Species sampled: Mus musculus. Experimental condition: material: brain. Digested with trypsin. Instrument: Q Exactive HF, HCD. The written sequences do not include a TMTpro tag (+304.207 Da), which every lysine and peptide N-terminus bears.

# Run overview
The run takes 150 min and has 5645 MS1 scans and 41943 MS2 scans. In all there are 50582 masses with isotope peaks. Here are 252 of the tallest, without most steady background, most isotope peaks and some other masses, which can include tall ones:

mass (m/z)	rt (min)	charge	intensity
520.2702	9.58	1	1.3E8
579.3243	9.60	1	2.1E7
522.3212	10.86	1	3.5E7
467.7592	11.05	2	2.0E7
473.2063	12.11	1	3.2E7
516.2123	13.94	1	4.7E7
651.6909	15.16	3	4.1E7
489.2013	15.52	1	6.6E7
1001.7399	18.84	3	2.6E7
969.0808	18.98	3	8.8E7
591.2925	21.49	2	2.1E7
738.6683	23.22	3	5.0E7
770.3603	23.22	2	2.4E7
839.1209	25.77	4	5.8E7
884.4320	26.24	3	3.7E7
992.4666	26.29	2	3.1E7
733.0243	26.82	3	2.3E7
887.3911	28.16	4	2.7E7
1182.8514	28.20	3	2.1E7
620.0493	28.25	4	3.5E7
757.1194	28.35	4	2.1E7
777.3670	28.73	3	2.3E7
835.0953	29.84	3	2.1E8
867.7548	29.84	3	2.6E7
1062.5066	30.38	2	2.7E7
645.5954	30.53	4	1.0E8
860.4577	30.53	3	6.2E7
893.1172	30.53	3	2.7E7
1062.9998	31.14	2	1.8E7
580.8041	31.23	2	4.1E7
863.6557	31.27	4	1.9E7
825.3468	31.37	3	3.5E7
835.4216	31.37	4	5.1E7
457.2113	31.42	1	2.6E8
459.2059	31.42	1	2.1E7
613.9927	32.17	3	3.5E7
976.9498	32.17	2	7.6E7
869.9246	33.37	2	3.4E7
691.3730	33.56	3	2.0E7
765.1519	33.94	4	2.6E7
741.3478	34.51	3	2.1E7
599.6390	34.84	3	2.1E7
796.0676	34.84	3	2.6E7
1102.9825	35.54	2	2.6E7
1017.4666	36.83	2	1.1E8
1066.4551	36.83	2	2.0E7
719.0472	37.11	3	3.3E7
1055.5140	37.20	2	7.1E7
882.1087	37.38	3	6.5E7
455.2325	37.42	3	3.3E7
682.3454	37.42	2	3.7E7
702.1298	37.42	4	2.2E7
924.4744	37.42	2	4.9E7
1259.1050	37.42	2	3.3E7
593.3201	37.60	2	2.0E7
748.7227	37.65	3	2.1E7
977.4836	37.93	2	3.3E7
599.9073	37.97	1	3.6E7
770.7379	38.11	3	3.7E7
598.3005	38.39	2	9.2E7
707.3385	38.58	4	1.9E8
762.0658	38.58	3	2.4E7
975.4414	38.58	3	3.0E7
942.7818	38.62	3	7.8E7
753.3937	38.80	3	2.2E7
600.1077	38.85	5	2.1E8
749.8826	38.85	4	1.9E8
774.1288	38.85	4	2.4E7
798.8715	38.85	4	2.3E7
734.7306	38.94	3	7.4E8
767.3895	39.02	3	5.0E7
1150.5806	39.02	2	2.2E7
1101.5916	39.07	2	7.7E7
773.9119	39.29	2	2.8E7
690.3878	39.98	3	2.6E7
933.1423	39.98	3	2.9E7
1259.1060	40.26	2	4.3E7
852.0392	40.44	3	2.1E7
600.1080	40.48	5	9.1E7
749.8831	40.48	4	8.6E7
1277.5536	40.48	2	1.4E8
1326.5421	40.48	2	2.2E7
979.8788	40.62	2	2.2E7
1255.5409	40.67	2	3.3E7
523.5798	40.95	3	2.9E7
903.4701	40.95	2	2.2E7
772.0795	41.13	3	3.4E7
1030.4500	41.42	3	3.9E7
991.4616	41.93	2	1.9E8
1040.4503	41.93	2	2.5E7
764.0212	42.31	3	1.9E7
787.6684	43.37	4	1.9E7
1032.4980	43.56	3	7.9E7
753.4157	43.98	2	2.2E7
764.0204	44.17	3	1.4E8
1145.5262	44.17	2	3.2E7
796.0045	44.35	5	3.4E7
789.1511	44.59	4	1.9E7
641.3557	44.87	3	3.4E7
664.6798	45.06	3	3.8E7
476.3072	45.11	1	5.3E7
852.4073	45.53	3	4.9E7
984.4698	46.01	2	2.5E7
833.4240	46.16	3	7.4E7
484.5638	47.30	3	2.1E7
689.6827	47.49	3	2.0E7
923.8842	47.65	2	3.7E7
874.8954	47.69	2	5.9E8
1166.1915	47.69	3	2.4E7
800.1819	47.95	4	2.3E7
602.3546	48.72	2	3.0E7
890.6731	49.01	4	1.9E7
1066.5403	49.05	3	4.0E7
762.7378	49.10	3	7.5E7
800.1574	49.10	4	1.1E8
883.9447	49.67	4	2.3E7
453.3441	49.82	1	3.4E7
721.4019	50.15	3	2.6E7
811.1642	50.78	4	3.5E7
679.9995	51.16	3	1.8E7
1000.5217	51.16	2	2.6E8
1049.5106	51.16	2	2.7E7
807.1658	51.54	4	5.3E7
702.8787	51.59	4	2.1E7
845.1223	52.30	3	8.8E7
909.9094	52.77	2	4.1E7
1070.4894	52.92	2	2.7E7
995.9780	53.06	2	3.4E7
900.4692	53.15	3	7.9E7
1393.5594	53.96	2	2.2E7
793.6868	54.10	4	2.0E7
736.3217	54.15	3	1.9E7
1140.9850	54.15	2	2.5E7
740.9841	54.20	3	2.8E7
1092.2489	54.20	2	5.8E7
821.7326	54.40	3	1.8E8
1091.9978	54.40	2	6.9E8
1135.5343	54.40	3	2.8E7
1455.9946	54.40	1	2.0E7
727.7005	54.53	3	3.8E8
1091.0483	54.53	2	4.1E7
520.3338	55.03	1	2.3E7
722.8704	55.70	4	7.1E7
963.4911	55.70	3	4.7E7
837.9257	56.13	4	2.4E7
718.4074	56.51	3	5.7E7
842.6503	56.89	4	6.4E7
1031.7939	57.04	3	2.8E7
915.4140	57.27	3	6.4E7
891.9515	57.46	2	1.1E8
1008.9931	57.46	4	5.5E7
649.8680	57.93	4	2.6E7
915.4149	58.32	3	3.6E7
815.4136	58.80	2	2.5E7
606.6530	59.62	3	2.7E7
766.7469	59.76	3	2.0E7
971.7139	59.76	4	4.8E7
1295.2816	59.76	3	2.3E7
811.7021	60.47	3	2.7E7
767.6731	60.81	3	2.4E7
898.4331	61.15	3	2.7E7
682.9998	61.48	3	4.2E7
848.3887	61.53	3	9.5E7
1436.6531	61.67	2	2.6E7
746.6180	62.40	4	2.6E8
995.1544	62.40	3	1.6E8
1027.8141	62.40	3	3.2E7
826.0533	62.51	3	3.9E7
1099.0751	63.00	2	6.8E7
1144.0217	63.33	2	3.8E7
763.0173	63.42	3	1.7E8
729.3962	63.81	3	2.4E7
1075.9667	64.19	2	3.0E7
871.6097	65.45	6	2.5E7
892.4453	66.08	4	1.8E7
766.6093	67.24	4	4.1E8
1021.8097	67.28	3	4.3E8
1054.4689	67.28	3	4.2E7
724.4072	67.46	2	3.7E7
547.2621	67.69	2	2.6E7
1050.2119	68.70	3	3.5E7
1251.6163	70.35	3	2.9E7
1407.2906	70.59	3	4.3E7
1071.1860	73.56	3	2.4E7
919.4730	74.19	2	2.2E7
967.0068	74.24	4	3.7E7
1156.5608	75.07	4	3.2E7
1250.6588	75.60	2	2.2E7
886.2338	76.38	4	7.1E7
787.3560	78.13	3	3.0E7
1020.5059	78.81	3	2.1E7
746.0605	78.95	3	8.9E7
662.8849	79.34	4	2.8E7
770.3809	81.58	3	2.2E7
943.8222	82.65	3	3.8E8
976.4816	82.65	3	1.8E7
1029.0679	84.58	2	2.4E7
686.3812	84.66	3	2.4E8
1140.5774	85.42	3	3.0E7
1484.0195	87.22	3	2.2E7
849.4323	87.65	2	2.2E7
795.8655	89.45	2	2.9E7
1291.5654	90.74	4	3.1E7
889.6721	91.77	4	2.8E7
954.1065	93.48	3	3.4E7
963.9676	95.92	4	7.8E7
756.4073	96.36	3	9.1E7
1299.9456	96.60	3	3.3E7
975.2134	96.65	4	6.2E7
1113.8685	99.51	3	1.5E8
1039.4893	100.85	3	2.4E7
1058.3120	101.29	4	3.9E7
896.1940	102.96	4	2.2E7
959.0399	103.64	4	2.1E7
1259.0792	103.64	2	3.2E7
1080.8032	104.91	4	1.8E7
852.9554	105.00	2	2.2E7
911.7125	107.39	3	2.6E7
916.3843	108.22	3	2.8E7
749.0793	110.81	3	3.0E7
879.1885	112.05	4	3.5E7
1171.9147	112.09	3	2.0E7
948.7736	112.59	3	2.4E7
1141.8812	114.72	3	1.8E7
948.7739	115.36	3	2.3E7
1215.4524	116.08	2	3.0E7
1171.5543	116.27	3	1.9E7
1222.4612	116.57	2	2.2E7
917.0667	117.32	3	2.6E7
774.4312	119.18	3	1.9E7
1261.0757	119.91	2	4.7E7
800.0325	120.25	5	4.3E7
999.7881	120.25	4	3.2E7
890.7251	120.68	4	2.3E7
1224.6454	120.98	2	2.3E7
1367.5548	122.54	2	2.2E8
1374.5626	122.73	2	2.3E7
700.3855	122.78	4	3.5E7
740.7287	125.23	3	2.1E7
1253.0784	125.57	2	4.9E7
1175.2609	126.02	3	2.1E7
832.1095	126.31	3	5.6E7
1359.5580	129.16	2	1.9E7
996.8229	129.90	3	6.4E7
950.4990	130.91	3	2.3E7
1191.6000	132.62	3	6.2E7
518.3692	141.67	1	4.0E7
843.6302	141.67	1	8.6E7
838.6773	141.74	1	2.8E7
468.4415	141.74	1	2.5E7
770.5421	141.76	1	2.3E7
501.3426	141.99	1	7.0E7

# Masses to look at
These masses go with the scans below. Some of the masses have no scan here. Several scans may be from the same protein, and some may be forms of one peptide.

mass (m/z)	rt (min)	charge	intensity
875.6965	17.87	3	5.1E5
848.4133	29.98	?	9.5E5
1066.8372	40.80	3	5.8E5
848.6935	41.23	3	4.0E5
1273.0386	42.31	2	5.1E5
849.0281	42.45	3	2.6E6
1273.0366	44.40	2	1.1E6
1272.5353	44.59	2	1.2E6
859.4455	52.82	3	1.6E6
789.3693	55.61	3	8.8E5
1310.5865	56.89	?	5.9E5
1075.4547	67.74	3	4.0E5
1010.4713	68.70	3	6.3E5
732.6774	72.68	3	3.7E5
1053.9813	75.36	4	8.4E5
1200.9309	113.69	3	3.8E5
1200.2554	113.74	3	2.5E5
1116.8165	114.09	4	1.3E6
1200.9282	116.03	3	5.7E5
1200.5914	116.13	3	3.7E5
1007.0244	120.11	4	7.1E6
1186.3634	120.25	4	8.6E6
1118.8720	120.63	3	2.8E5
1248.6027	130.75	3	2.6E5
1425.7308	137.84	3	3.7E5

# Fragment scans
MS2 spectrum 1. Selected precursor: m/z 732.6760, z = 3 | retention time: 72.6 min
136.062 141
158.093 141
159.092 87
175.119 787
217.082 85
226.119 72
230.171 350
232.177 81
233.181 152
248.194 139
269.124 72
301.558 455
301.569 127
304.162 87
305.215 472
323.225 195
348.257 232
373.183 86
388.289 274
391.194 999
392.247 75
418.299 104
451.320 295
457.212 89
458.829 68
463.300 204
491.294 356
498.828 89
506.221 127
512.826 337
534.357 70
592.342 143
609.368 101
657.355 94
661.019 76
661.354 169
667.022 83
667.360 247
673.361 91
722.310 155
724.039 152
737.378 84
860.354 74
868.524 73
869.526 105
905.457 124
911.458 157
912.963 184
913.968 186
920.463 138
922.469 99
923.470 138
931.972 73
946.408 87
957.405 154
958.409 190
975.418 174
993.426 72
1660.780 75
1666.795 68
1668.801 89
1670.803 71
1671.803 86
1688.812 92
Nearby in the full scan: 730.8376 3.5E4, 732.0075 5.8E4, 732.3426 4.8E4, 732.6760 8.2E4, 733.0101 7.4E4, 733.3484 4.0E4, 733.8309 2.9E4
Peptide: WTKPSS(ph)FS(ph)DSER selected as M+1 (uncertain); alternatively WTKPS(ph)SFS(ph)DSER selected as M+1 (outside chance); alternatively WTKPS(ph)S(ph)FSDSER selected as M+1 (outside chance)
Protein: LEM domain-containing protein 2 (Lemd2, Q6DVA0)
Assignments, assuming the first: {"158.093": "y1-NH3", "159.092": "W immonium", "175.119": "y1", "304.162": "y2", "305.215": "intact tag", "373.183": "y3-H2O", "391.194": "y3", "463.300": "a1", "491.294": "b1", "506.221": "y4", "512.826": "b3++", "592.342": "b2", "722.310": "y6-H3PO4"}

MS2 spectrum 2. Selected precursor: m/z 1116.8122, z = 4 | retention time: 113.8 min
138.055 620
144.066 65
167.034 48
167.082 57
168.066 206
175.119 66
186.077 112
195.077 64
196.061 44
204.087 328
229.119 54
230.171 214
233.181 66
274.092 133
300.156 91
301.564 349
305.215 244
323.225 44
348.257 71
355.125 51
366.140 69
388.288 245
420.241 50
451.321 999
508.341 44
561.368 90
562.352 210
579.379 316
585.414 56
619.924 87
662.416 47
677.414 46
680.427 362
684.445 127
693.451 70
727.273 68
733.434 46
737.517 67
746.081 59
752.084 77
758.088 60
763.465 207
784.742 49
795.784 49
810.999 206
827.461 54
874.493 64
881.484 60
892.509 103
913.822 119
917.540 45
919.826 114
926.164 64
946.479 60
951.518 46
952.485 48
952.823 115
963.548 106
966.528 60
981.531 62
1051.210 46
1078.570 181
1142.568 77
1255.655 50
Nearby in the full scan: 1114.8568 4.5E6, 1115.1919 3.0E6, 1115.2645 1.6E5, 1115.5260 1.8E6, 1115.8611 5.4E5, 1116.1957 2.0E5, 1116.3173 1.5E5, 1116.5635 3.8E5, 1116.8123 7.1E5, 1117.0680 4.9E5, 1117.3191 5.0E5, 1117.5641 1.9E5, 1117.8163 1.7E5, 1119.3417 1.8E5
Peptide: KKS(ph)EPSS(ph)PDHGSSAIEQDLAALDAEM(ox)TQK selected as M+1 (uncertain); alternatively KKS(ph)EPS(ph)SPDHGSSAIEQDLAALDAEM(ox)TQK selected as M+1 (outside chance); alternatively KKS(ph)EPSSPDHGS(ph)SAIEQDLAALDAEM(ox)TQK selected as M+1 (outside chance); alternatively KKS(ph)EPSSPDHGSS(ph)AIEQDLAALDAEM(ox)TQK selected as M+1 (outside chance)
Protein: 1-phosphatidylinositol 4,5-bisphosphate phosphodiesterase beta-1 (Plcb1, Q9Z1B3)
Assignments, assuming the first: {"300.156": "internal-DLA", "305.215": "intact tag", "451.321": "y1", "561.368": "y2-H2O", "562.352": "y2-NH3", "579.379": "y2", "585.414": "b2++", "619.924": "b3-H3PO4++", "662.416": "y3-H2O", "680.427": "y3", "684.445": "b4-H3PO4++", "733.434": "b4++", "737.517": "b1", "763.465": "y4-CH4SO", "827.461": "y4", "892.509": "y5-CH4SO", "963.548": "y6-CH4SO", "1078.570": "y7-CH4SO", "1142.568": "y7", "1255.655": "y8"}

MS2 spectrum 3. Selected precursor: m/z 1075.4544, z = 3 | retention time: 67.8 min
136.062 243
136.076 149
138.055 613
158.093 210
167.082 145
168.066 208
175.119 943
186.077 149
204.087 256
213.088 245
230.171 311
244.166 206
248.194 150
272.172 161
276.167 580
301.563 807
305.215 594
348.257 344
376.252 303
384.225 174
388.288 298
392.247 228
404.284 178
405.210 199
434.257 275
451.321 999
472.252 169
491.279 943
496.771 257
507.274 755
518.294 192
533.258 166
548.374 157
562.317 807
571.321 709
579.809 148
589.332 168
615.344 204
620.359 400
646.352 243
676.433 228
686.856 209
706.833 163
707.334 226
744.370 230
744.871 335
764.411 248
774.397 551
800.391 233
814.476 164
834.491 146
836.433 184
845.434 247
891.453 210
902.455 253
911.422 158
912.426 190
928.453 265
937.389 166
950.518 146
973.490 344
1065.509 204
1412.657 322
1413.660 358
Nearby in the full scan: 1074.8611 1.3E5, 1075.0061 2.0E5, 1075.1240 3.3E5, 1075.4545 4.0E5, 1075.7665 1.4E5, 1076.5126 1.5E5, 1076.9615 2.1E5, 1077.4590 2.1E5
Peptide: ADAPDAGAQS(ph)DSELPSYHQNDVS(ph)LDR selected as M+2 (uncertain); alternatively ADAPDAGAQSDS(ph)ELPSYHQNDVS(ph)LDR selected as M+2 (uncertain)
Protein: Golgi-specific brefeldin A-resistance guanine nucleotide exchange factor 1 (Gbf1, Q6DFZ1)
Assignments, assuming the first: {"136.076": "Y immonium", "158.093": "y1-NH3", "175.119": "y1", "305.215": "intact tag", "348.257": "a1", "376.252": "b1", "472.252": "y4-H3PO4", "491.279": "b2", "533.258": "y9-H3PO4++", "562.317": "b3", "571.321": "y5-H3PO4", "706.833": "y12-H3PO4++", "707.334": "y12-H3PO4++ isotope", "774.397": "b5", "800.391": "y7-H3PO4", "845.434": "b6", "902.455": "b7", "928.453": "y8-H3PO4", "973.490": "b8", "1065.509": "y9-H3PO4", "1412.657": "y12-H3PO4", "1413.660": "y12-H3PO4 isotope"}

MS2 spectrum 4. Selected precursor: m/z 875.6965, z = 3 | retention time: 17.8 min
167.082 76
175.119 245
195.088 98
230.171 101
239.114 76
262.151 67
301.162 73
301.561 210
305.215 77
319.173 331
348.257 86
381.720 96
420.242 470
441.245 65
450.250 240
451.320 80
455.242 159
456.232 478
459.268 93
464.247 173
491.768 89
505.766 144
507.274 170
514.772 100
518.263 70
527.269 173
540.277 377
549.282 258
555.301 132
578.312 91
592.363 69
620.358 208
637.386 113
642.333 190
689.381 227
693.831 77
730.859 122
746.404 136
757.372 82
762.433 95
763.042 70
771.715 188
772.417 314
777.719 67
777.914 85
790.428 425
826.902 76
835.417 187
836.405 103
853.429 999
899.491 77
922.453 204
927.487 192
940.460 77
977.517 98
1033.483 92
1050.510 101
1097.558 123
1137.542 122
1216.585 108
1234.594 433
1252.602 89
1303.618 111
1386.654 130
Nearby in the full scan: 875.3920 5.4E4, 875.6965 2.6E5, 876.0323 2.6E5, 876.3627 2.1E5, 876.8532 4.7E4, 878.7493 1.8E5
Peptide: DSLS(ph)THTS(ph)PSQS(ph)PNSVHGSR (uncertain); alternatively DSLST(ph)HTS(ph)PSQS(ph)PNSVHGSR (outside chance)
Protein: Rabenosyn-5 (Rbsn, Q80Y56)
Assignments, assuming the first: {"175.119": "y1", "195.088": "internal-HG", "239.114": "internal-TH", "262.151": "y2", "301.162": "y3-H2O", "305.215": "intact tag", "319.173": "y3", "420.242": "b1", "456.232": "y4", "464.247": "b6-H3PO4++", "507.274": "b2", "514.772": "b7-H3PO4++", "555.301": "y5", "592.363": "a3", "620.358": "b3", "642.333": "y6", "689.381": "b4-H3PO4", "790.428": "b5-H3PO4", "835.417": "y8-H2O", "836.405": "y8-NH3", "853.429": "y8", "922.453": "y9-H3PO4", "927.487": "b6-H3PO4", "1050.510": "y10-H3PO4", "1137.542": "y11-H3PO4", "1234.594": "y12-H3PO4"}

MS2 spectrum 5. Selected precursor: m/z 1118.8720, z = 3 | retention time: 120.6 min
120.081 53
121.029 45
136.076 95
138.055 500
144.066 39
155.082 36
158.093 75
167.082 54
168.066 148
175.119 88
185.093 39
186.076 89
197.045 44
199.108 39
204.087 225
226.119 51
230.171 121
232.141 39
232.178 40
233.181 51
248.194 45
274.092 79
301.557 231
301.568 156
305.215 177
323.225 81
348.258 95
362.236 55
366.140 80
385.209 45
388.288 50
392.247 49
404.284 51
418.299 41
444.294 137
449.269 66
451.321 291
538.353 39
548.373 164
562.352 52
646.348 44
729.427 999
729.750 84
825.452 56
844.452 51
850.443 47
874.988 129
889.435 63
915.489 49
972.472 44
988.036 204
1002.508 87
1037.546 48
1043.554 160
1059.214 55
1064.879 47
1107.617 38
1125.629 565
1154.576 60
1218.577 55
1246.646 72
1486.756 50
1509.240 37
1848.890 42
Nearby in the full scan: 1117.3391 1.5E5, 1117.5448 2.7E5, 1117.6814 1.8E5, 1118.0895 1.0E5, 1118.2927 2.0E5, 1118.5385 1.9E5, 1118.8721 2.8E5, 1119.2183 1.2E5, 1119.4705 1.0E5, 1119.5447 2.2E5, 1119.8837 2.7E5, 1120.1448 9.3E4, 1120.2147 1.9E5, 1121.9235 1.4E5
Peptide: GSM(ox)NNEM(ox)LS(ph)PEVGPVRDPLADGVEVLGR (probable)
Protein: Membrane-associated phosphatidylinositol transfer protein 1 (Pitpnm1, O35954)
Assignments: {"158.093": "y1-NH3", "175.119": "y1", "232.141": "y2", "305.215": "intact tag", "362.236": "b1", "385.209": "internal-GVEV", "444.294": "y4", "449.269": "b2", "646.348": "b4-CH4SO", "729.427": "y7", "825.452": "y16++", "844.452": "y8", "874.988": "y17++", "889.435": "b6-CH4SO", "915.489": "y9", "988.036": "y19++", "1107.617": "y11-H2O", "1125.629": "y11"}

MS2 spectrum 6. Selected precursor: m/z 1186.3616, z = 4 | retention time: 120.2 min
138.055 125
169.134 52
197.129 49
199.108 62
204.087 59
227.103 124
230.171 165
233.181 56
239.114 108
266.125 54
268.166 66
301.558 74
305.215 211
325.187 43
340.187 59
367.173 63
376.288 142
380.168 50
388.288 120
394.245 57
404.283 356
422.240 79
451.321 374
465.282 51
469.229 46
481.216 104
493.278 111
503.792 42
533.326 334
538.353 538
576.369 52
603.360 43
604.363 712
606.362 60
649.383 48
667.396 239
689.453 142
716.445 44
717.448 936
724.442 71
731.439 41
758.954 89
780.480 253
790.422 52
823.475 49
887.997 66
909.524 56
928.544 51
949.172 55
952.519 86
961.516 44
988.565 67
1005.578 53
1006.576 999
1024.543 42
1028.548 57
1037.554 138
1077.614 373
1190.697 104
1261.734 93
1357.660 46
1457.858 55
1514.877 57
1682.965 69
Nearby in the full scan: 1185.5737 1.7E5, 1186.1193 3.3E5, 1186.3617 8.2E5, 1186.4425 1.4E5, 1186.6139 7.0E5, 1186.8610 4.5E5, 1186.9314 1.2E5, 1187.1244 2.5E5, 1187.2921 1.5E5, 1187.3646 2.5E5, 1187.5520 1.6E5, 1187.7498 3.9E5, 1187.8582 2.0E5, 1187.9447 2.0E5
Peptide: VEAIPNSKS(ph)EEETS(ph)PLVTHQNPAGPVAIAPELESK selected as M+1 (uncertain); alternatively VEAIPNS(ph)KSEEETS(ph)PLVTHQNPAGPVAIAPELESK selected as M+1 (outside chance); alternatively VEAIPNSKS(ph)EEETSPLVT(ph)HQNPAGPVAIAPELESK selected as M+1 (outside chance); alternatively VEAIPNSKS(ph)EEET(ph)SPLVTHQNPAGPVAIAPELESK selected as M+1 (outside chance)
Protein: Neutral amino acid transporter A (Slc1a4, O35874)
Assignments, assuming the first: {"169.134": "internal-PV-CO", "197.129": "internal-PV", "199.108": "internal-PE-CO", "227.103": "internal-PE", "239.114": "internal-TH", "266.125": "internal-HQ", "268.166": "internal-PVA", "305.215": "intact tag", "325.187": "internal-IPN", "340.187": "internal-PEL", "367.173": "internal-THQ", "376.288": "a1", "380.168": "internal-HQN", "404.283": "b1", "422.240": "internal-PAGPV", "451.321": "y1", "469.229": "internal-PELE", "481.216": "internal-THQN", "493.278": "internal-PAGPVA", "503.792": "y6++", "533.326": "b2", "538.353": "y2", "576.369": "a3", "604.363": "b3", "649.383": "y3-H2O", "667.396": "y3", "689.453": "a4", "717.448": "b4", "724.442": "b8++", "731.439": "internal-PNSK", "758.954": "b9-H3PO4++", "780.480": "y4", "823.475": "b10-H3PO4++", "887.997": "b11-H3PO4++", "909.524": "y5", "928.544": "b6", "952.519": "b12-H3PO4++", "988.565": "y6-H2O", "1006.576": "y6", "1077.614": "y7", "1190.697": "y8", "1261.734": "y9", "1457.858": "y11", "1514.877": "y12", "1682.965": "y14"}

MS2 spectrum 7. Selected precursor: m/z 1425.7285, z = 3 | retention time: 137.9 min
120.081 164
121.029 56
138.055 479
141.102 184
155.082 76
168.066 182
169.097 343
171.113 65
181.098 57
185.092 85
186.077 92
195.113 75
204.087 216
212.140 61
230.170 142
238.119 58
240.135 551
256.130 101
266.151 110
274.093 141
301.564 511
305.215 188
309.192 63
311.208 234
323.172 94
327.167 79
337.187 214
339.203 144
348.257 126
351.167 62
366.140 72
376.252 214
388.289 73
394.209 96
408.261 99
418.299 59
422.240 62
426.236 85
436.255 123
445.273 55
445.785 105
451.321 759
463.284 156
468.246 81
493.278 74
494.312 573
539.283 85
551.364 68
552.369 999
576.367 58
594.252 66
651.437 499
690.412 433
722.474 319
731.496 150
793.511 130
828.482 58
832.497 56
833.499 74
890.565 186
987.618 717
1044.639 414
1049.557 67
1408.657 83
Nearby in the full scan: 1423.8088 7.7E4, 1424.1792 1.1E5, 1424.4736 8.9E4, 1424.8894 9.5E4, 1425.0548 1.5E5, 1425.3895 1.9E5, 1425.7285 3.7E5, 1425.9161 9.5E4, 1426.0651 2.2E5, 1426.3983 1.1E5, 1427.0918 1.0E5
Peptide: ASLNPFDEDDLSS(ph)PTEGAISPAAVEAFLGPPAAVTK selected as M+2 (uncertain); alternatively ASLNPFDEDDLSSPTEGAIS(ph)PAAVEAFLGPPAAVTK selected as M+2 (outside chance); alternatively ASLNPFDEDDLS(ph)SPTEGAISPAAVEAFLGPPAAVTK selected as M+2 (outside chance); alternatively ASLNPFDEDDLSSPT(ph)EGAISPAAVEAFLGPPAAVTK selected as M+2 (outside chance)
Protein: Rabenosyn-5 (Rbsn, Q80Y56)
Assignments, assuming the first: {"120.081": "F immonium", "141.102": "internal-PA-CO", "155.082": "internal-GP", "169.097": "internal-PA", "171.113": "internal-AV", "185.092": "internal-SP", "195.113": "internal-PP", "238.119": "internal-SPA-H2O", "240.135": "internal-PAA", "256.130": "internal-SPA", "266.151": "internal-PPA", "305.215": "intact tag", "323.172": "internal-GPPA", "327.167": "internal-SPAA", "337.187": "internal-PPAA", "339.203": "internal-PAAV", "348.257": "a1", "376.252": "b1", "436.255": "internal-PPAAV", "445.273": "b2-H2O", "445.785": "y6++", "451.321": "y1", "463.284": "b2", "468.246": "internal-PAAVE", "494.312": "y7++", "539.283": "internal-PAAVEA", "552.369": "y2", "576.367": "b3", "651.437": "y3", "690.412": "b4", "722.474": "y4", "793.511": "y5", "890.565": "y6", "987.618": "y7", "1044.639": "y8", "1049.557": "b7", "1408.657": "b10"}

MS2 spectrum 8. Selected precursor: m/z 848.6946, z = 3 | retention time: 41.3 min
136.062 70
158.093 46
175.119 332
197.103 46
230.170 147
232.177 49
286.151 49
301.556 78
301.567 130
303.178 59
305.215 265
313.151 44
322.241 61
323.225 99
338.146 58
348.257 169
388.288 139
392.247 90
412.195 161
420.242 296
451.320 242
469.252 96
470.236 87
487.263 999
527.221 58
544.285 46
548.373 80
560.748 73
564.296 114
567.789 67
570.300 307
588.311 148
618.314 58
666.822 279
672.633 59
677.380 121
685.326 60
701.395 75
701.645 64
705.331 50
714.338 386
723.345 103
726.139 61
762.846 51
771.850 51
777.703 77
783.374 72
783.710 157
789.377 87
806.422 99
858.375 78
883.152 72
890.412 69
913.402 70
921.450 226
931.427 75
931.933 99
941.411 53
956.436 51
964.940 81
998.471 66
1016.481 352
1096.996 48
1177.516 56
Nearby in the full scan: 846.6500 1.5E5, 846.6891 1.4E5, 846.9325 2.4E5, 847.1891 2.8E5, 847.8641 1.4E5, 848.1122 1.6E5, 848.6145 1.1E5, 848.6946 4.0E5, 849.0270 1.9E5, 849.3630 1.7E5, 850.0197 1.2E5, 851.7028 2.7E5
Peptide: DSGLEDGRES(ph)PSFDT(ph)PSQR (favoured); alternatively DSGLEDGRES(ph)PS(ph)FDTPSQR (outside chance)
Protein: Sodium-driven chloride bicarbonate exchanger (Slc4a10, Q5DTL9)
Assignments, assuming the first: {"158.093": "y1-NH3", "175.119": "y1", "286.151": "y2-NH3", "303.178": "y2", "305.215": "intact tag", "313.151": "internal-PSQ", "392.247": "a1", "420.242": "b1", "469.252": "y4-H2O", "470.236": "y4-NH3", "487.263": "y4", "564.296": "b3", "567.789": "b8++", "570.300": "y5-H3PO4", "666.822": "b10-H3PO4++", "677.380": "b4", "685.326": "y6-H3PO4", "806.422": "b5", "921.450": "b6", "1016.481": "y9-H3PO4"}

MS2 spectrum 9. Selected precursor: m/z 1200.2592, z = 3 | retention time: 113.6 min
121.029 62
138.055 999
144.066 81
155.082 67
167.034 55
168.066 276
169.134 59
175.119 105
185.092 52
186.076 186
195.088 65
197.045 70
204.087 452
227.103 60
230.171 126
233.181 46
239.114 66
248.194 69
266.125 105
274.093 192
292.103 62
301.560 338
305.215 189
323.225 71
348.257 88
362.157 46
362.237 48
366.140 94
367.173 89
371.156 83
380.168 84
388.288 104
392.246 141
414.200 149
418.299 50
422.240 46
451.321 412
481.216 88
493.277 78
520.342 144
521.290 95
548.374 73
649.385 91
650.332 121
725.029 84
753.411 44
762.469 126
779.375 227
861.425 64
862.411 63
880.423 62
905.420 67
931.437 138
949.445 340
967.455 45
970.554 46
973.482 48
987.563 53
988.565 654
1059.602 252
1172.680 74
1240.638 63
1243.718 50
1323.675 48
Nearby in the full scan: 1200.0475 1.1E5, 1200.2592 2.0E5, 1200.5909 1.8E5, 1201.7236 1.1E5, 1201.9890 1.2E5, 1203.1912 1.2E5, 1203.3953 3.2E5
Peptide: SEEETS(ph)PLVTHQNPAGPVAIAPELES(ph)K (favoured); alternatively SEEETSPLVT(ph)HQNPAGPVAIAPELES(ph)K (outside chance)
Protein: Neutral amino acid transporter A (Slc1a4, O35874)
Assignments, assuming the first: {"305.215": "intact tag", "367.173": "internal-THQ", "380.168": "internal-HQN", "392.246": "b1", "422.240": "internal-PAGPV", "451.321": "y1", "481.216": "internal-THQN", "493.277": "internal-PAGPVA", "520.342": "y2-H3PO4", "521.290": "b2", "649.385": "y3-H3PO4", "650.332": "b3", "762.469": "y4-H3PO4", "779.375": "b4", "862.411": "b5-H2O", "880.423": "b5", "949.445": "b6-H3PO4", "967.455": "b14++", "988.565": "y6-H3PO4", "1059.602": "y7-H3PO4", "1172.680": "y8-H3PO4", "1243.718": "y9-H3PO4"}

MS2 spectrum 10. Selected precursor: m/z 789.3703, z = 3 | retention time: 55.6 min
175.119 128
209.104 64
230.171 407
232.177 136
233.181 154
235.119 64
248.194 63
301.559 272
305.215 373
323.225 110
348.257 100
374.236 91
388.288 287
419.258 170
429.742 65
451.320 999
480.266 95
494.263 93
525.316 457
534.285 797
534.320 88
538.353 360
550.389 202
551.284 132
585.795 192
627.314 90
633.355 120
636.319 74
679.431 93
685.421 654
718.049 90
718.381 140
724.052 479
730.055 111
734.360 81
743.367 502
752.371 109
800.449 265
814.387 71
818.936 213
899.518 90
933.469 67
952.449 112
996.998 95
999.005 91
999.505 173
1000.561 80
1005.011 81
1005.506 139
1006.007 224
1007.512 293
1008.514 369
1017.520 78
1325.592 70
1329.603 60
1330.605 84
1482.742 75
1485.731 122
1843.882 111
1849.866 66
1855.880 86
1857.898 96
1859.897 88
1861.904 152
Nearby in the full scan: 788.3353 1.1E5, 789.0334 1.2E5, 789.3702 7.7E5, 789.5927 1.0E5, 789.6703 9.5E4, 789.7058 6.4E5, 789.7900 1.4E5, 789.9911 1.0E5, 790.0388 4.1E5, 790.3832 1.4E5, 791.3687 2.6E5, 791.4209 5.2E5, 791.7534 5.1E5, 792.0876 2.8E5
Peptide: NDVS(ph)RENS(ph)TVDFSK (probable); alternatively NDVS(ph)RENST(ph)VDFSK (outside chance)
Protein: Sodium-driven chloride bicarbonate exchanger (Slc4a10, Q5DTL9)
Assignments, assuming the first: {"305.215": "intact tag", "419.258": "b1", "429.742": "b5-H3PO4++", "451.320": "y1", "494.263": "b6-H3PO4++", "534.285": "b2", "538.353": "y2", "551.284": "b7-H3PO4++", "633.355": "b3", "685.421": "y3", "800.449": "y4", "899.518": "y5", "1000.561": "y6", "1849.866": "y13-H3PO4"}

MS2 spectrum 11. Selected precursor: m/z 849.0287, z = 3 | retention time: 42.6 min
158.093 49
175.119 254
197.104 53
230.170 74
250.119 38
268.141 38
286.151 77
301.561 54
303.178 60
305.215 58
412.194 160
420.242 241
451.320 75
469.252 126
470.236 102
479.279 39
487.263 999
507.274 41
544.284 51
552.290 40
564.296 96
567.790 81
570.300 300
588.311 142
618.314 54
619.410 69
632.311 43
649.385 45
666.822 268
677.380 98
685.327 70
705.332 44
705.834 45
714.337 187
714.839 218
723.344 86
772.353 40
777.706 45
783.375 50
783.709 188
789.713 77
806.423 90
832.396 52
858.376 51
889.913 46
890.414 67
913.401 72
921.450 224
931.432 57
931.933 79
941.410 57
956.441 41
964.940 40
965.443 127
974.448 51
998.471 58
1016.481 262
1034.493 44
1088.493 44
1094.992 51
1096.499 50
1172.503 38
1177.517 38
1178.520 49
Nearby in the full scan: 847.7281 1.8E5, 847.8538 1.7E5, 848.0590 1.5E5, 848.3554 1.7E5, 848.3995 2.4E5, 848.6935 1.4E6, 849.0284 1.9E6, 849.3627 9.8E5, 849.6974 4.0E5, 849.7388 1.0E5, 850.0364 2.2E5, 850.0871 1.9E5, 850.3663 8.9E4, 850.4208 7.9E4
Peptide: DSGLEDGRES(ph)PSFDT(ph)PSQR selected as M+1 (secure)
Protein: Sodium-driven chloride bicarbonate exchanger (Slc4a10, Q5DTL9)
Assignments: {"158.093": "y1-NH3", "175.119": "y1", "286.151": "y2-NH3", "303.178": "y2", "305.215": "intact tag", "420.242": "b1", "469.252": "y4-H2O", "470.236": "y4-NH3", "479.279": "a2", "487.263": "y4", "507.274": "b2", "564.296": "b3", "567.790": "b8++", "570.300": "y5-H3PO4", "632.311": "b9++", "649.385": "a4", "666.822": "b10-H3PO4++", "677.380": "b4", "685.327": "y6-H3PO4", "806.423": "b5", "832.396": "y7-H3PO4", "889.913": "b14-H3PO4++", "890.414": "b14-H3PO4++ isotope", "921.450": "b6", "1016.481": "y9-H3PO4"}

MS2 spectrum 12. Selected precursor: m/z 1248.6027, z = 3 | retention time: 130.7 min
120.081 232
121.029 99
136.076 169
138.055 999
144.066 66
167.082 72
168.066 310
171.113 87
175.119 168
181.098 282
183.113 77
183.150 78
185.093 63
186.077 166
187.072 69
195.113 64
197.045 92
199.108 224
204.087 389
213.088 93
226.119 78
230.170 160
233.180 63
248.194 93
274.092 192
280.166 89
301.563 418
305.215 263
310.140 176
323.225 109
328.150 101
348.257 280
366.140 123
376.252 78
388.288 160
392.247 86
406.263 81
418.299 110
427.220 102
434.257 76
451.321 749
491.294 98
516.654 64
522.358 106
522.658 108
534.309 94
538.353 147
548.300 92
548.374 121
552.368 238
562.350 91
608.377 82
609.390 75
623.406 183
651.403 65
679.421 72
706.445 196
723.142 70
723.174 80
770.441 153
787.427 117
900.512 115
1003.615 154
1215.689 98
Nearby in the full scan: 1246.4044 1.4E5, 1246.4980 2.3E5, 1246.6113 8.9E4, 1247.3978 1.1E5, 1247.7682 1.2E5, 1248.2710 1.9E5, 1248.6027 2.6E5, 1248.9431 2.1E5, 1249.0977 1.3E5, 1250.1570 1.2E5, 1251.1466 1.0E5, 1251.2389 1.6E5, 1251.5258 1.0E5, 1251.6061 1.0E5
Peptide: WNSNDFIDAFAS(ph)PTEVEGVPDPTVM(ox)ATK selected as M+1 (outside chance); alternatively WNS(ph)NDFIDAFASPTEVEGVPDPTVM(ox)ATK selected as M+1 (outside chance)
Protein: Membrane-associated phosphatidylinositol transfer protein 1 (Pitpnm1, O35954), if the peptide is right
Assignments, assuming the first: {"120.081": "F immonium", "305.215": "intact tag", "451.321": "y1", "491.294": "b1", "534.309": "y7++", "552.368": "y2", "623.406": "y3", "706.445": "y4-CH4SO", "770.441": "y4", "1003.615": "y7-CH4SO", "1215.689": "y9-CH4SO"}

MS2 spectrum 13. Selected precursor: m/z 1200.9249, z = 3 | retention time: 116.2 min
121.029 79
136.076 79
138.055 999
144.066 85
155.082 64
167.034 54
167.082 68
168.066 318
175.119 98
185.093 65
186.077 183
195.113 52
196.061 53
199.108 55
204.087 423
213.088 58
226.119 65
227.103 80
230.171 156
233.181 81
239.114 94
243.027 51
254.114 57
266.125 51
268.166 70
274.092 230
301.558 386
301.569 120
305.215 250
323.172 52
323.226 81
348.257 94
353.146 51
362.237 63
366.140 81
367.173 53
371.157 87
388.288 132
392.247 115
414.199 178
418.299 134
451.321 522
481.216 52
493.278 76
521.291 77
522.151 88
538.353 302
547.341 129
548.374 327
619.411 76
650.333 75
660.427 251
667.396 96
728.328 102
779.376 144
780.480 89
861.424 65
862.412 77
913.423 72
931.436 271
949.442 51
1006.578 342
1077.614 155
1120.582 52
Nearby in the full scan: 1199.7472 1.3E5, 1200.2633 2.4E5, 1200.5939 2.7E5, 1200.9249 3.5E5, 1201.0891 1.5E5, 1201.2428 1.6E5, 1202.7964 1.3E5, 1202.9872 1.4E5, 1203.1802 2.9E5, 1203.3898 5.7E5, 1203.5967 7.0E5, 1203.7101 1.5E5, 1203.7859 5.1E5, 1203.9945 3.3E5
Peptide: SEEETS(ph)PLVT(ph)HQNPAGPVAIAPELESK selected as M+2 (uncertain); alternatively SEEET(ph)SPLVT(ph)HQNPAGPVAIAPELESK selected as M+2 (outside chance); alternatively SEEET(ph)S(ph)PLVTHQNPAGPVAIAPELESK selected as M+2 (outside chance)
Protein: Neutral amino acid transporter A (Slc1a4, O35874)
Assignments, assuming the first: {"226.119": "internal-PAG", "268.166": "internal-PVA", "305.215": "intact tag", "323.172": "internal-PAGP", "392.247": "b1", "451.321": "y1", "493.278": "internal-PAGPVA", "521.291": "b2", "538.353": "y2", "650.333": "b3", "667.396": "y3", "779.376": "b4", "780.480": "y4", "862.412": "b5-H2O", "949.442": "b6-H3PO4", "1006.578": "y6", "1077.614": "y7"}

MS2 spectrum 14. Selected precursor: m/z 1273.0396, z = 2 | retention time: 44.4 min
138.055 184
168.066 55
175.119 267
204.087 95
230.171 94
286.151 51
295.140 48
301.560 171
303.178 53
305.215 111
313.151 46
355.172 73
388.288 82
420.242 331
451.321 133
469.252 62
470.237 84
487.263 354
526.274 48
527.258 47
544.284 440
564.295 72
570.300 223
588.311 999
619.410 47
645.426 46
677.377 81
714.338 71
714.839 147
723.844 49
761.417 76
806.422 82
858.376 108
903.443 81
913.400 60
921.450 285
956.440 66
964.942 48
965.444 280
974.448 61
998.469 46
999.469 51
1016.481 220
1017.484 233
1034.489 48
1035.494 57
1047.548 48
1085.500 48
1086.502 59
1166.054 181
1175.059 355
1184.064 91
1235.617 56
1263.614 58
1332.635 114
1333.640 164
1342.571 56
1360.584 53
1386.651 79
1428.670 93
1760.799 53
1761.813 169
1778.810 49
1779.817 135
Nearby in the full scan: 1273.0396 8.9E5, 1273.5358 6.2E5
Peptide: DSGLEDGRES(ph)PSFDT(ph)PSQR selected as M+1 (favoured); alternatively DSGLEDGRES(ph)PS(ph)FDTPSQR selected as M+1 (outside chance)
Protein: Sodium-driven chloride bicarbonate exchanger (Slc4a10, Q5DTL9)
Assignments, assuming the first: {"175.119": "y1", "286.151": "y2-NH3", "295.140": "internal-PSQ-H2O", "303.178": "y2", "305.215": "intact tag", "313.151": "internal-PSQ", "420.242": "b1", "469.252": "y4-H2O", "470.237": "y4-NH3", "487.263": "y4", "564.295": "b3", "570.300": "y5-H3PO4", "677.377": "b4", "806.422": "b5", "903.443": "b6-H2O", "921.450": "b6", "1016.481": "y9-H3PO4", "1017.484": "y9-H3PO4 isotope", "1235.617": "a9", "1263.614": "b9", "1332.635": "b10-H3PO4", "1333.640": "b10-H3PO4 isotope", "1778.810": "b14-H3PO4", "1779.817": "b14-H3PO4 isotope"}

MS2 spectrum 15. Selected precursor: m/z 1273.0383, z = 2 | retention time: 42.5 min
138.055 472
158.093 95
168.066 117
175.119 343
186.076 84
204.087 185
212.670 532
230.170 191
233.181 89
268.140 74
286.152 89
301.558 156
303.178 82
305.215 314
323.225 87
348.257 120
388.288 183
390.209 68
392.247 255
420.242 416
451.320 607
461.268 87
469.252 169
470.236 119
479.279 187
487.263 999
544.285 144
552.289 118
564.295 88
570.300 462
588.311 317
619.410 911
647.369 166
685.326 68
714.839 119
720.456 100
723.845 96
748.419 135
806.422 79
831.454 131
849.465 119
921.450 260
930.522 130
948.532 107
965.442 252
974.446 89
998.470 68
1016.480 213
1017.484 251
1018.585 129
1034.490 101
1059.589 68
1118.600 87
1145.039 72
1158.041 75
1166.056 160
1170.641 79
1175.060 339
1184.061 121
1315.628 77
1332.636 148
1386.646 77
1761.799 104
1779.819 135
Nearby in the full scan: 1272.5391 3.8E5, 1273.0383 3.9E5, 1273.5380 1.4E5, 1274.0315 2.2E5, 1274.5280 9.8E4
Peptide: DSGLEDGRES(ph)PSFDT(ph)PSQR selected as M+1 (probable)
Protein: Sodium-driven chloride bicarbonate exchanger (Slc4a10, Q5DTL9)
Assignments: {"158.093": "y1-NH3", "175.119": "y1", "286.152": "y2-NH3", "303.178": "y2", "305.215": "intact tag", "390.209": "y3", "392.247": "a1", "420.242": "b1", "469.252": "y4-H2O", "470.236": "y4-NH3", "479.279": "a2", "487.263": "y4", "564.295": "b3", "570.300": "y5-H3PO4", "685.326": "y6-H3PO4", "806.422": "b5", "921.450": "b6", "1016.480": "y9-H3PO4", "1017.484": "y9-H3PO4 isotope", "1332.636": "b10-H3PO4"}

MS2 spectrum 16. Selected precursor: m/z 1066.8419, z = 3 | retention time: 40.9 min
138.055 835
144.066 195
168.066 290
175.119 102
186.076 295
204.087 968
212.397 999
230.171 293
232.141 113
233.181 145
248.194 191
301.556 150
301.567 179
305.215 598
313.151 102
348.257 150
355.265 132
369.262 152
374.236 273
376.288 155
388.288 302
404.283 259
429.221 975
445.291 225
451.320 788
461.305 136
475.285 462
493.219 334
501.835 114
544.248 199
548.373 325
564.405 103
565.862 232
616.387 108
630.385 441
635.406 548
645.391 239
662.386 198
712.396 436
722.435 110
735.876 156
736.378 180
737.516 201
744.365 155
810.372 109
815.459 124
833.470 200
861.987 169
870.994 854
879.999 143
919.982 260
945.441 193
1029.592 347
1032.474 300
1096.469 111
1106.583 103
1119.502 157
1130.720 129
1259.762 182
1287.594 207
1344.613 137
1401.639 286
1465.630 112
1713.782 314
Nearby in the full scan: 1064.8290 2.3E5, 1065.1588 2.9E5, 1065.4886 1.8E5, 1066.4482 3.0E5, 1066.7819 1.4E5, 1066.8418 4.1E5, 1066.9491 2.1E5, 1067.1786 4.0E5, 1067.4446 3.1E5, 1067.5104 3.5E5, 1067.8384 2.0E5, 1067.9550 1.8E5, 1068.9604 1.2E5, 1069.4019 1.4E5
Peptide: KM(ox)S(ph)LQEPSQGGPASSSNSLDM(ox)NGR (probable)
Protein: Calcium/calmodulin-dependent protein kinase kinase 2 (Camkk2, Q8C078)
Assignments: {"175.119": "y1", "232.141": "y2", "305.215": "intact tag", "369.262": "b1++", "429.221": "y4-CH4SO", "493.219": "y4", "544.248": "y5-CH4SO", "662.386": "b6-H3PO4++", "737.516": "b1", "744.365": "y7-CH4SO", "945.441": "y9-CH4SO", "1032.474": "y10-CH4SO", "1096.469": "y10", "1119.502": "y11-CH4SO", "1287.594": "y13-CH4SO", "1344.613": "y14-CH4SO", "1401.639": "y15-CH4SO", "1465.630": "y15", "1713.782": "y18-CH4SO"}

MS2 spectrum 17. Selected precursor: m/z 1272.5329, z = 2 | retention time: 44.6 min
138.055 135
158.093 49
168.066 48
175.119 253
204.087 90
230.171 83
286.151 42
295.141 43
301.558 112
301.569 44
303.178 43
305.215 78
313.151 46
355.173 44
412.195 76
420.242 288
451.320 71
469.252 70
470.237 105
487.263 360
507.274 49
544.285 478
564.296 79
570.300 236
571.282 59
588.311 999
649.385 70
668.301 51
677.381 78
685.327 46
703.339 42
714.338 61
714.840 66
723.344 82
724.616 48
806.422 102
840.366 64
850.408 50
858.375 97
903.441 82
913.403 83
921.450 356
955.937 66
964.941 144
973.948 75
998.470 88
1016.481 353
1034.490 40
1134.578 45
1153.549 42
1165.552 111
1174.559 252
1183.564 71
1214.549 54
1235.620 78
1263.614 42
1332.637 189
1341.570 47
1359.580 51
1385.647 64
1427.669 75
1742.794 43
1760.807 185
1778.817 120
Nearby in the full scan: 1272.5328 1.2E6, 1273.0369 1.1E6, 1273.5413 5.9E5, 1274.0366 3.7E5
Peptide: DSGLEDGRES(ph)PS(ph)FDTPSQR (secure)
Protein: Sodium-driven chloride bicarbonate exchanger (Slc4a10, Q5DTL9)
Assignments: {"158.093": "y1-NH3", "175.119": "y1", "286.151": "y2-NH3", "295.141": "internal-PSQ-H2O", "303.178": "y2", "305.215": "intact tag", "313.151": "internal-PSQ", "420.242": "b1", "469.252": "y4-H2O", "470.237": "y4-NH3", "487.263": "y4", "507.274": "b2", "564.296": "b3", "570.300": "y5-H2O", "571.282": "y5-NH3", "588.311": "y5", "649.385": "a4", "677.381": "b4", "685.327": "y6-H2O", "703.339": "y6", "806.422": "b5", "850.408": "y7", "903.441": "b6-H2O", "921.450": "b6", "1016.481": "y9-H3PO4", "1134.578": "b8", "1235.620": "a9", "1263.614": "b9", "1332.637": "b10-H3PO4"}

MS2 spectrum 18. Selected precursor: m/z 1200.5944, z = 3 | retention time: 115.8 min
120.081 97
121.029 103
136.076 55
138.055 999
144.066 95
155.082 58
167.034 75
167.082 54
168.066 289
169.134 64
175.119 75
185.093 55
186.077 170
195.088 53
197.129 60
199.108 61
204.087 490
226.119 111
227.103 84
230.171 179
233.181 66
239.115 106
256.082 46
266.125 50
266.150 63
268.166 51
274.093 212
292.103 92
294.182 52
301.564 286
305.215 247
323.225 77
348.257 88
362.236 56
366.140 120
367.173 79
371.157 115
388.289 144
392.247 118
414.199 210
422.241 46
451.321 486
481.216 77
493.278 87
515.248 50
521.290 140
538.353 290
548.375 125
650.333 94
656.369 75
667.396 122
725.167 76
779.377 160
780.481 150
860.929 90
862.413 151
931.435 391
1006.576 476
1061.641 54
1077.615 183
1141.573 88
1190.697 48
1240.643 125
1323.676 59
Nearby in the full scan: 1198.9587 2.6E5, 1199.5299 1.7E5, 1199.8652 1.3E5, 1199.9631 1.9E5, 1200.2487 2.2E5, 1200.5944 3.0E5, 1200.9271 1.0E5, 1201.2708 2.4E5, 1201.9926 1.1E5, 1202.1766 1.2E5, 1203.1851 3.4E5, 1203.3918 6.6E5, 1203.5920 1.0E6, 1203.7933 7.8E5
Peptide: SEEET(ph)S(ph)PLVTHQNPAGPVAIAPELESK selected as M+1 (uncertain); alternatively SEEETS(ph)PLVT(ph)HQNPAGPVAIAPELESK selected as M+1 (outside chance); alternatively SEEET(ph)SPLVT(ph)HQNPAGPVAIAPELESK selected as M+1 (outside chance)
Protein: Neutral amino acid transporter A (Slc1a4, O35874)
Assignments, assuming the first: {"226.119": "internal-PAG", "268.166": "internal-PVA", "305.215": "intact tag", "367.173": "internal-THQ", "392.247": "b1", "422.241": "internal-PAGPV", "451.321": "y1", "481.216": "internal-THQN", "493.278": "internal-PAGPVA", "521.290": "b2", "538.353": "y2", "650.333": "b3", "667.396": "y3", "779.377": "b4", "780.481": "y4", "862.413": "b5-H3PO4", "1006.576": "y6", "1077.615": "y7", "1190.697": "y8"}

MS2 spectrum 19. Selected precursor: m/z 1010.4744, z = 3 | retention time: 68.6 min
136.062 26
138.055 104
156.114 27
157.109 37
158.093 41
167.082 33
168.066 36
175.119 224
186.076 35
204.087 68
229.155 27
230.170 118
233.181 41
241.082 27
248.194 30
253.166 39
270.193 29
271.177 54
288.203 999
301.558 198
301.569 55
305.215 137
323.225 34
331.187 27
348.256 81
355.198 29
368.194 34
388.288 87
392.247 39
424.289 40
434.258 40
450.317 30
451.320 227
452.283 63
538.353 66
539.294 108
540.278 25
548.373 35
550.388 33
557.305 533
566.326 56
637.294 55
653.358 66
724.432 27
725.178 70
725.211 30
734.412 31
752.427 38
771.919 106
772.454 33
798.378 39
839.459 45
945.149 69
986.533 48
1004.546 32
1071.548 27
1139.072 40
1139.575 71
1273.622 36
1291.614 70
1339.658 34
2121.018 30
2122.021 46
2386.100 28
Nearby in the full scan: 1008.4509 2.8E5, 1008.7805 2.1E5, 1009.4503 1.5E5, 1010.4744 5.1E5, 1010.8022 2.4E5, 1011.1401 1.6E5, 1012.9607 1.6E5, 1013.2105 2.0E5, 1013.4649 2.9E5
Peptide: FNSVSSYSDSRKS(ph)S(ph)GDGPDLR (uncertain); alternatively FNSVSSYSDS(ph)RKSS(ph)GDGPDLR (outside chance); alternatively FNSVSSYSDS(ph)RKS(ph)SGDGPDLR (outside chance); alternatively FNSVSS(ph)YSDSRKSS(ph)GDGPDLR (outside chance)
Protein: Nitric oxide synthase 1 (Nos1, Q9Z0J4)
Assignments, assuming the first: {"157.109": "y1-H2O", "158.093": "y1-NH3", "175.119": "y1", "270.193": "y2-H2O", "271.177": "y2-NH3", "288.203": "y2", "305.215": "intact tag", "424.289": "a1", "452.283": "b1", "539.294": "y5-H2O", "540.278": "y5-NH3", "557.305": "y5", "566.326": "b2", "653.358": "b3", "724.432": "a4", "734.412": "b4-H2O", "752.427": "b4", "798.378": "y8-H3PO4", "839.459": "b5", "1071.548": "b7-H2O", "1291.614": "b9"}

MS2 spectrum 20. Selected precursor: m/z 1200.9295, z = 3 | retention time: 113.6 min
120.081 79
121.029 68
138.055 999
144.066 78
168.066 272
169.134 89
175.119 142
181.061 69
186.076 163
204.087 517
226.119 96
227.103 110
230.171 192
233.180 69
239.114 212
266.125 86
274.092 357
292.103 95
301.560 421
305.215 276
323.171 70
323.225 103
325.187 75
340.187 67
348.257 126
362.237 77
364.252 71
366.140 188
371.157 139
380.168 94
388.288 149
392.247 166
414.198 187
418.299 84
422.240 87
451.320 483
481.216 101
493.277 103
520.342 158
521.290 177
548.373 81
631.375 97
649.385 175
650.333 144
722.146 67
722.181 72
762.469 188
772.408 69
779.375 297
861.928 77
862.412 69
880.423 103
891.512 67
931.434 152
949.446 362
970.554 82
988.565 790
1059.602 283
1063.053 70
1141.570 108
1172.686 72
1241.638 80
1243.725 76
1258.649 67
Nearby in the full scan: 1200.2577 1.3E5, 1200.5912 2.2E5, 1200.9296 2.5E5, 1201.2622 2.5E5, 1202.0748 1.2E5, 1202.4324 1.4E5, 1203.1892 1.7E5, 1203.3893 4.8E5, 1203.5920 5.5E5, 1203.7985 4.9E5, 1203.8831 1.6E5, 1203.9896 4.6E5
Peptide: SEEETS(ph)PLVTHQNPAGPVAIAPELES(ph)K selected as M+2 (probable)
Protein: Neutral amino acid transporter A (Slc1a4, O35874)
Assignments: {"226.119": "internal-PAG", "305.215": "intact tag", "323.171": "internal-PAGP", "325.187": "internal-AGPV", "340.187": "internal-PEL", "364.252": "a1", "380.168": "internal-HQN", "392.247": "b1", "422.240": "internal-PAGPV", "451.320": "y1", "481.216": "internal-THQN", "493.277": "internal-PAGPVA", "520.342": "y2-H3PO4", "521.290": "b2", "649.385": "y3-H3PO4", "650.333": "b3", "762.469": "y4-H3PO4", "779.375": "b4", "862.412": "b5-H2O", "880.423": "b5", "891.512": "y5-H3PO4", "949.446": "b6-H3PO4", "988.565": "y6-H3PO4", "1059.602": "y7-H3PO4", "1172.686": "y8-H3PO4", "1243.725": "y9-H3PO4", "1258.649": "b9-H3PO4"}

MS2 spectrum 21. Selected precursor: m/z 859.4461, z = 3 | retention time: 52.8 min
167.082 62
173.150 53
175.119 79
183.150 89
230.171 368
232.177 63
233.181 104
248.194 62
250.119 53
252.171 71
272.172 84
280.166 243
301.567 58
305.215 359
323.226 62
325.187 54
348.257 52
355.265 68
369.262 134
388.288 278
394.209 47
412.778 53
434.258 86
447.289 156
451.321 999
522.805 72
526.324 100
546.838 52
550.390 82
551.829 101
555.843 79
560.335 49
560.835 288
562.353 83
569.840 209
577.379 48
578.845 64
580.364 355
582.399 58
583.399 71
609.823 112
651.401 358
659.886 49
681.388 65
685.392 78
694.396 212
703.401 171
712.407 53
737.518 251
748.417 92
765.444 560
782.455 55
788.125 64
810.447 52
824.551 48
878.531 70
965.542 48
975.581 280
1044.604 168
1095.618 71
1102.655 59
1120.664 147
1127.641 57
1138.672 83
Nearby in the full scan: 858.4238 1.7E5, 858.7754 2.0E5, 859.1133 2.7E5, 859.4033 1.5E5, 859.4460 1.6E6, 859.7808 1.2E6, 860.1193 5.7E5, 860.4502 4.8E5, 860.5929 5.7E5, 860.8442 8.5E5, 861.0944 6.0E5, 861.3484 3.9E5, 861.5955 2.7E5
Peptide: KSS(ph)TGSPTS(ph)PINAEK (probable)
Protein: Myosin light chain kinase, smooth muscle (Mylk, Q6PDN3)
Assignments: {"305.215": "intact tag", "325.187": "internal-PIN", "369.262": "b1++", "412.778": "b2++", "447.289": "b3-H3PO4++", "451.321": "y1", "522.805": "y7-H3PO4++", "526.324": "b5-H3PO4++", "562.353": "y2-H2O", "569.840": "b6-H3PO4++", "580.364": "y2", "609.823": "b6-H2O++", "651.401": "y3", "737.518": "b1", "748.417": "y4-NH3", "765.444": "y4", "824.551": "b2", "878.531": "y5", "975.581": "y6", "1044.604": "y7-H3PO4", "1138.672": "b6-H3PO4"}

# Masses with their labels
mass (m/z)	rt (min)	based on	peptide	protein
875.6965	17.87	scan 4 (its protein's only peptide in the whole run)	DSLS(ph)THTS(ph)PSQS(ph)PNSVHGSR (site uncertain)	Rbsn (rests on one peptide)
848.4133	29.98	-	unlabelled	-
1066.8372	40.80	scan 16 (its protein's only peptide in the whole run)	KM(ox)S(ph)LQEPSQGGPASSSNSLDM(ox)NGR	Camkk2 (rests on one peptide)
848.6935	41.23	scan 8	DSGLEDGRES(ph)PSFDT(ph)PSQR (site uncertain)	Slc4a10
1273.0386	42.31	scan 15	DSGLEDGRES(ph)PSFDT(ph)PSQR selected as M+1	Slc4a10
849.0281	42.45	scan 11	DSGLEDGRES(ph)PSFDT(ph)PSQR selected as M+1	Slc4a10
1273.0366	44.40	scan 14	DSGLEDGRES(ph)PSFDT(ph)PSQR selected as M+1 (site uncertain)	Slc4a10
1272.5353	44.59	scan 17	DSGLEDGRES(ph)PS(ph)FDTPSQR	Slc4a10
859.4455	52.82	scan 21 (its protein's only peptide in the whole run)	KSS(ph)TGSPTS(ph)PINAEK	Mylk (rests on one peptide)
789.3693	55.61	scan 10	NDVS(ph)RENS(ph)TVDFSK (site uncertain)	Slc4a10
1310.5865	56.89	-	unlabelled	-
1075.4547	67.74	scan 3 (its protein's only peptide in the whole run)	ADAPDAGAQS(ph)DSELPSYHQNDVS(ph)LDR selected as M+2 (site uncertain)	Gbf1 (rests on one peptide)
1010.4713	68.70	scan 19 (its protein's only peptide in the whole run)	FNSVSSYSDSRKS(ph)S(ph)GDGPDLR (site uncertain)	Nos1 (rests on one peptide)
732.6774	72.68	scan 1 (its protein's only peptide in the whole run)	WTKPSS(ph)FS(ph)DSER selected as M+1 (site uncertain)	Lemd2 (rests on one peptide)
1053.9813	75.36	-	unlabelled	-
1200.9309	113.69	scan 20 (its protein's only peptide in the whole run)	SEEETS(ph)PLVTHQNPAGPVAIAPELES(ph)K selected as M+2	Slc1a4 (rests on one peptide)
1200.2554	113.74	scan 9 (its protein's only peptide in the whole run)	SEEETS(ph)PLVTHQNPAGPVAIAPELES(ph)K (site uncertain)	Slc1a4 (rests on one peptide)
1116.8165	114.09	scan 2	KKS(ph)EPSS(ph)PDHGSSAIEQDLAALDAEM(ox)TQK selected as M+1 (site uncertain)	Plcb1
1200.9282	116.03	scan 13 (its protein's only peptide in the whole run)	SEEETS(ph)PLVT(ph)HQNPAGPVAIAPELESK selected as M+2 (site uncertain)	Slc1a4 (rests on one peptide)
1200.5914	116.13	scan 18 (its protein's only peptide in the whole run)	SEEET(ph)S(ph)PLVTHQNPAGPVAIAPELESK selected as M+1 (site uncertain)	Slc1a4 (rests on one peptide)
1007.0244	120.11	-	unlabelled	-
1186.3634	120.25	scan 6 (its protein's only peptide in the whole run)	VEAIPNSKS(ph)EEETS(ph)PLVTHQNPAGPVAIAPELESK selected as M+1 (site uncertain)	Slc1a4 (rests on one peptide)
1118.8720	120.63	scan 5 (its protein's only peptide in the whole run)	GSM(ox)NNEM(ox)LS(ph)PEVGPVRDPLADGVEVLGR	Pitpnm1 (rests on one peptide)
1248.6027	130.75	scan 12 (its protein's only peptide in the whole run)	WNSNDFIDAFAS(ph)PTEVEGVPDPTVM(ox)ATK selected as M+1 (only a guess)	Pitpnm1, if the peptide is right (rests on one peptide)
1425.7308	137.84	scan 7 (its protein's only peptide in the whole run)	ASLNPFDEDDLSS(ph)PTEGAISPAAVEAFLGPPAAVTK selected as M+2 (site uncertain)	Rbsn (rests on one peptide)

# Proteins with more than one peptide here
- Scans 4 and 7: 2 peptides of Rabenosyn-5 (Rbsn, Q80Y56). These scans cover residues 207-226 and 623-658 of its 783 residues.
- Scans 6, 9, 13, 18 and 20: 2 peptides of Neutral amino acid transporter A (Slc1a4, O35874). These scans cover residues 494-528 of its 532 residues.
- Scans 8, 10, 11, 14, 15 and 17: 2 peptides of Sodium-driven chloride bicarbonate exchanger (Slc4a10, Q5DTL9). These scans cover residues 80-98 and 273-286 of its 1118 residues.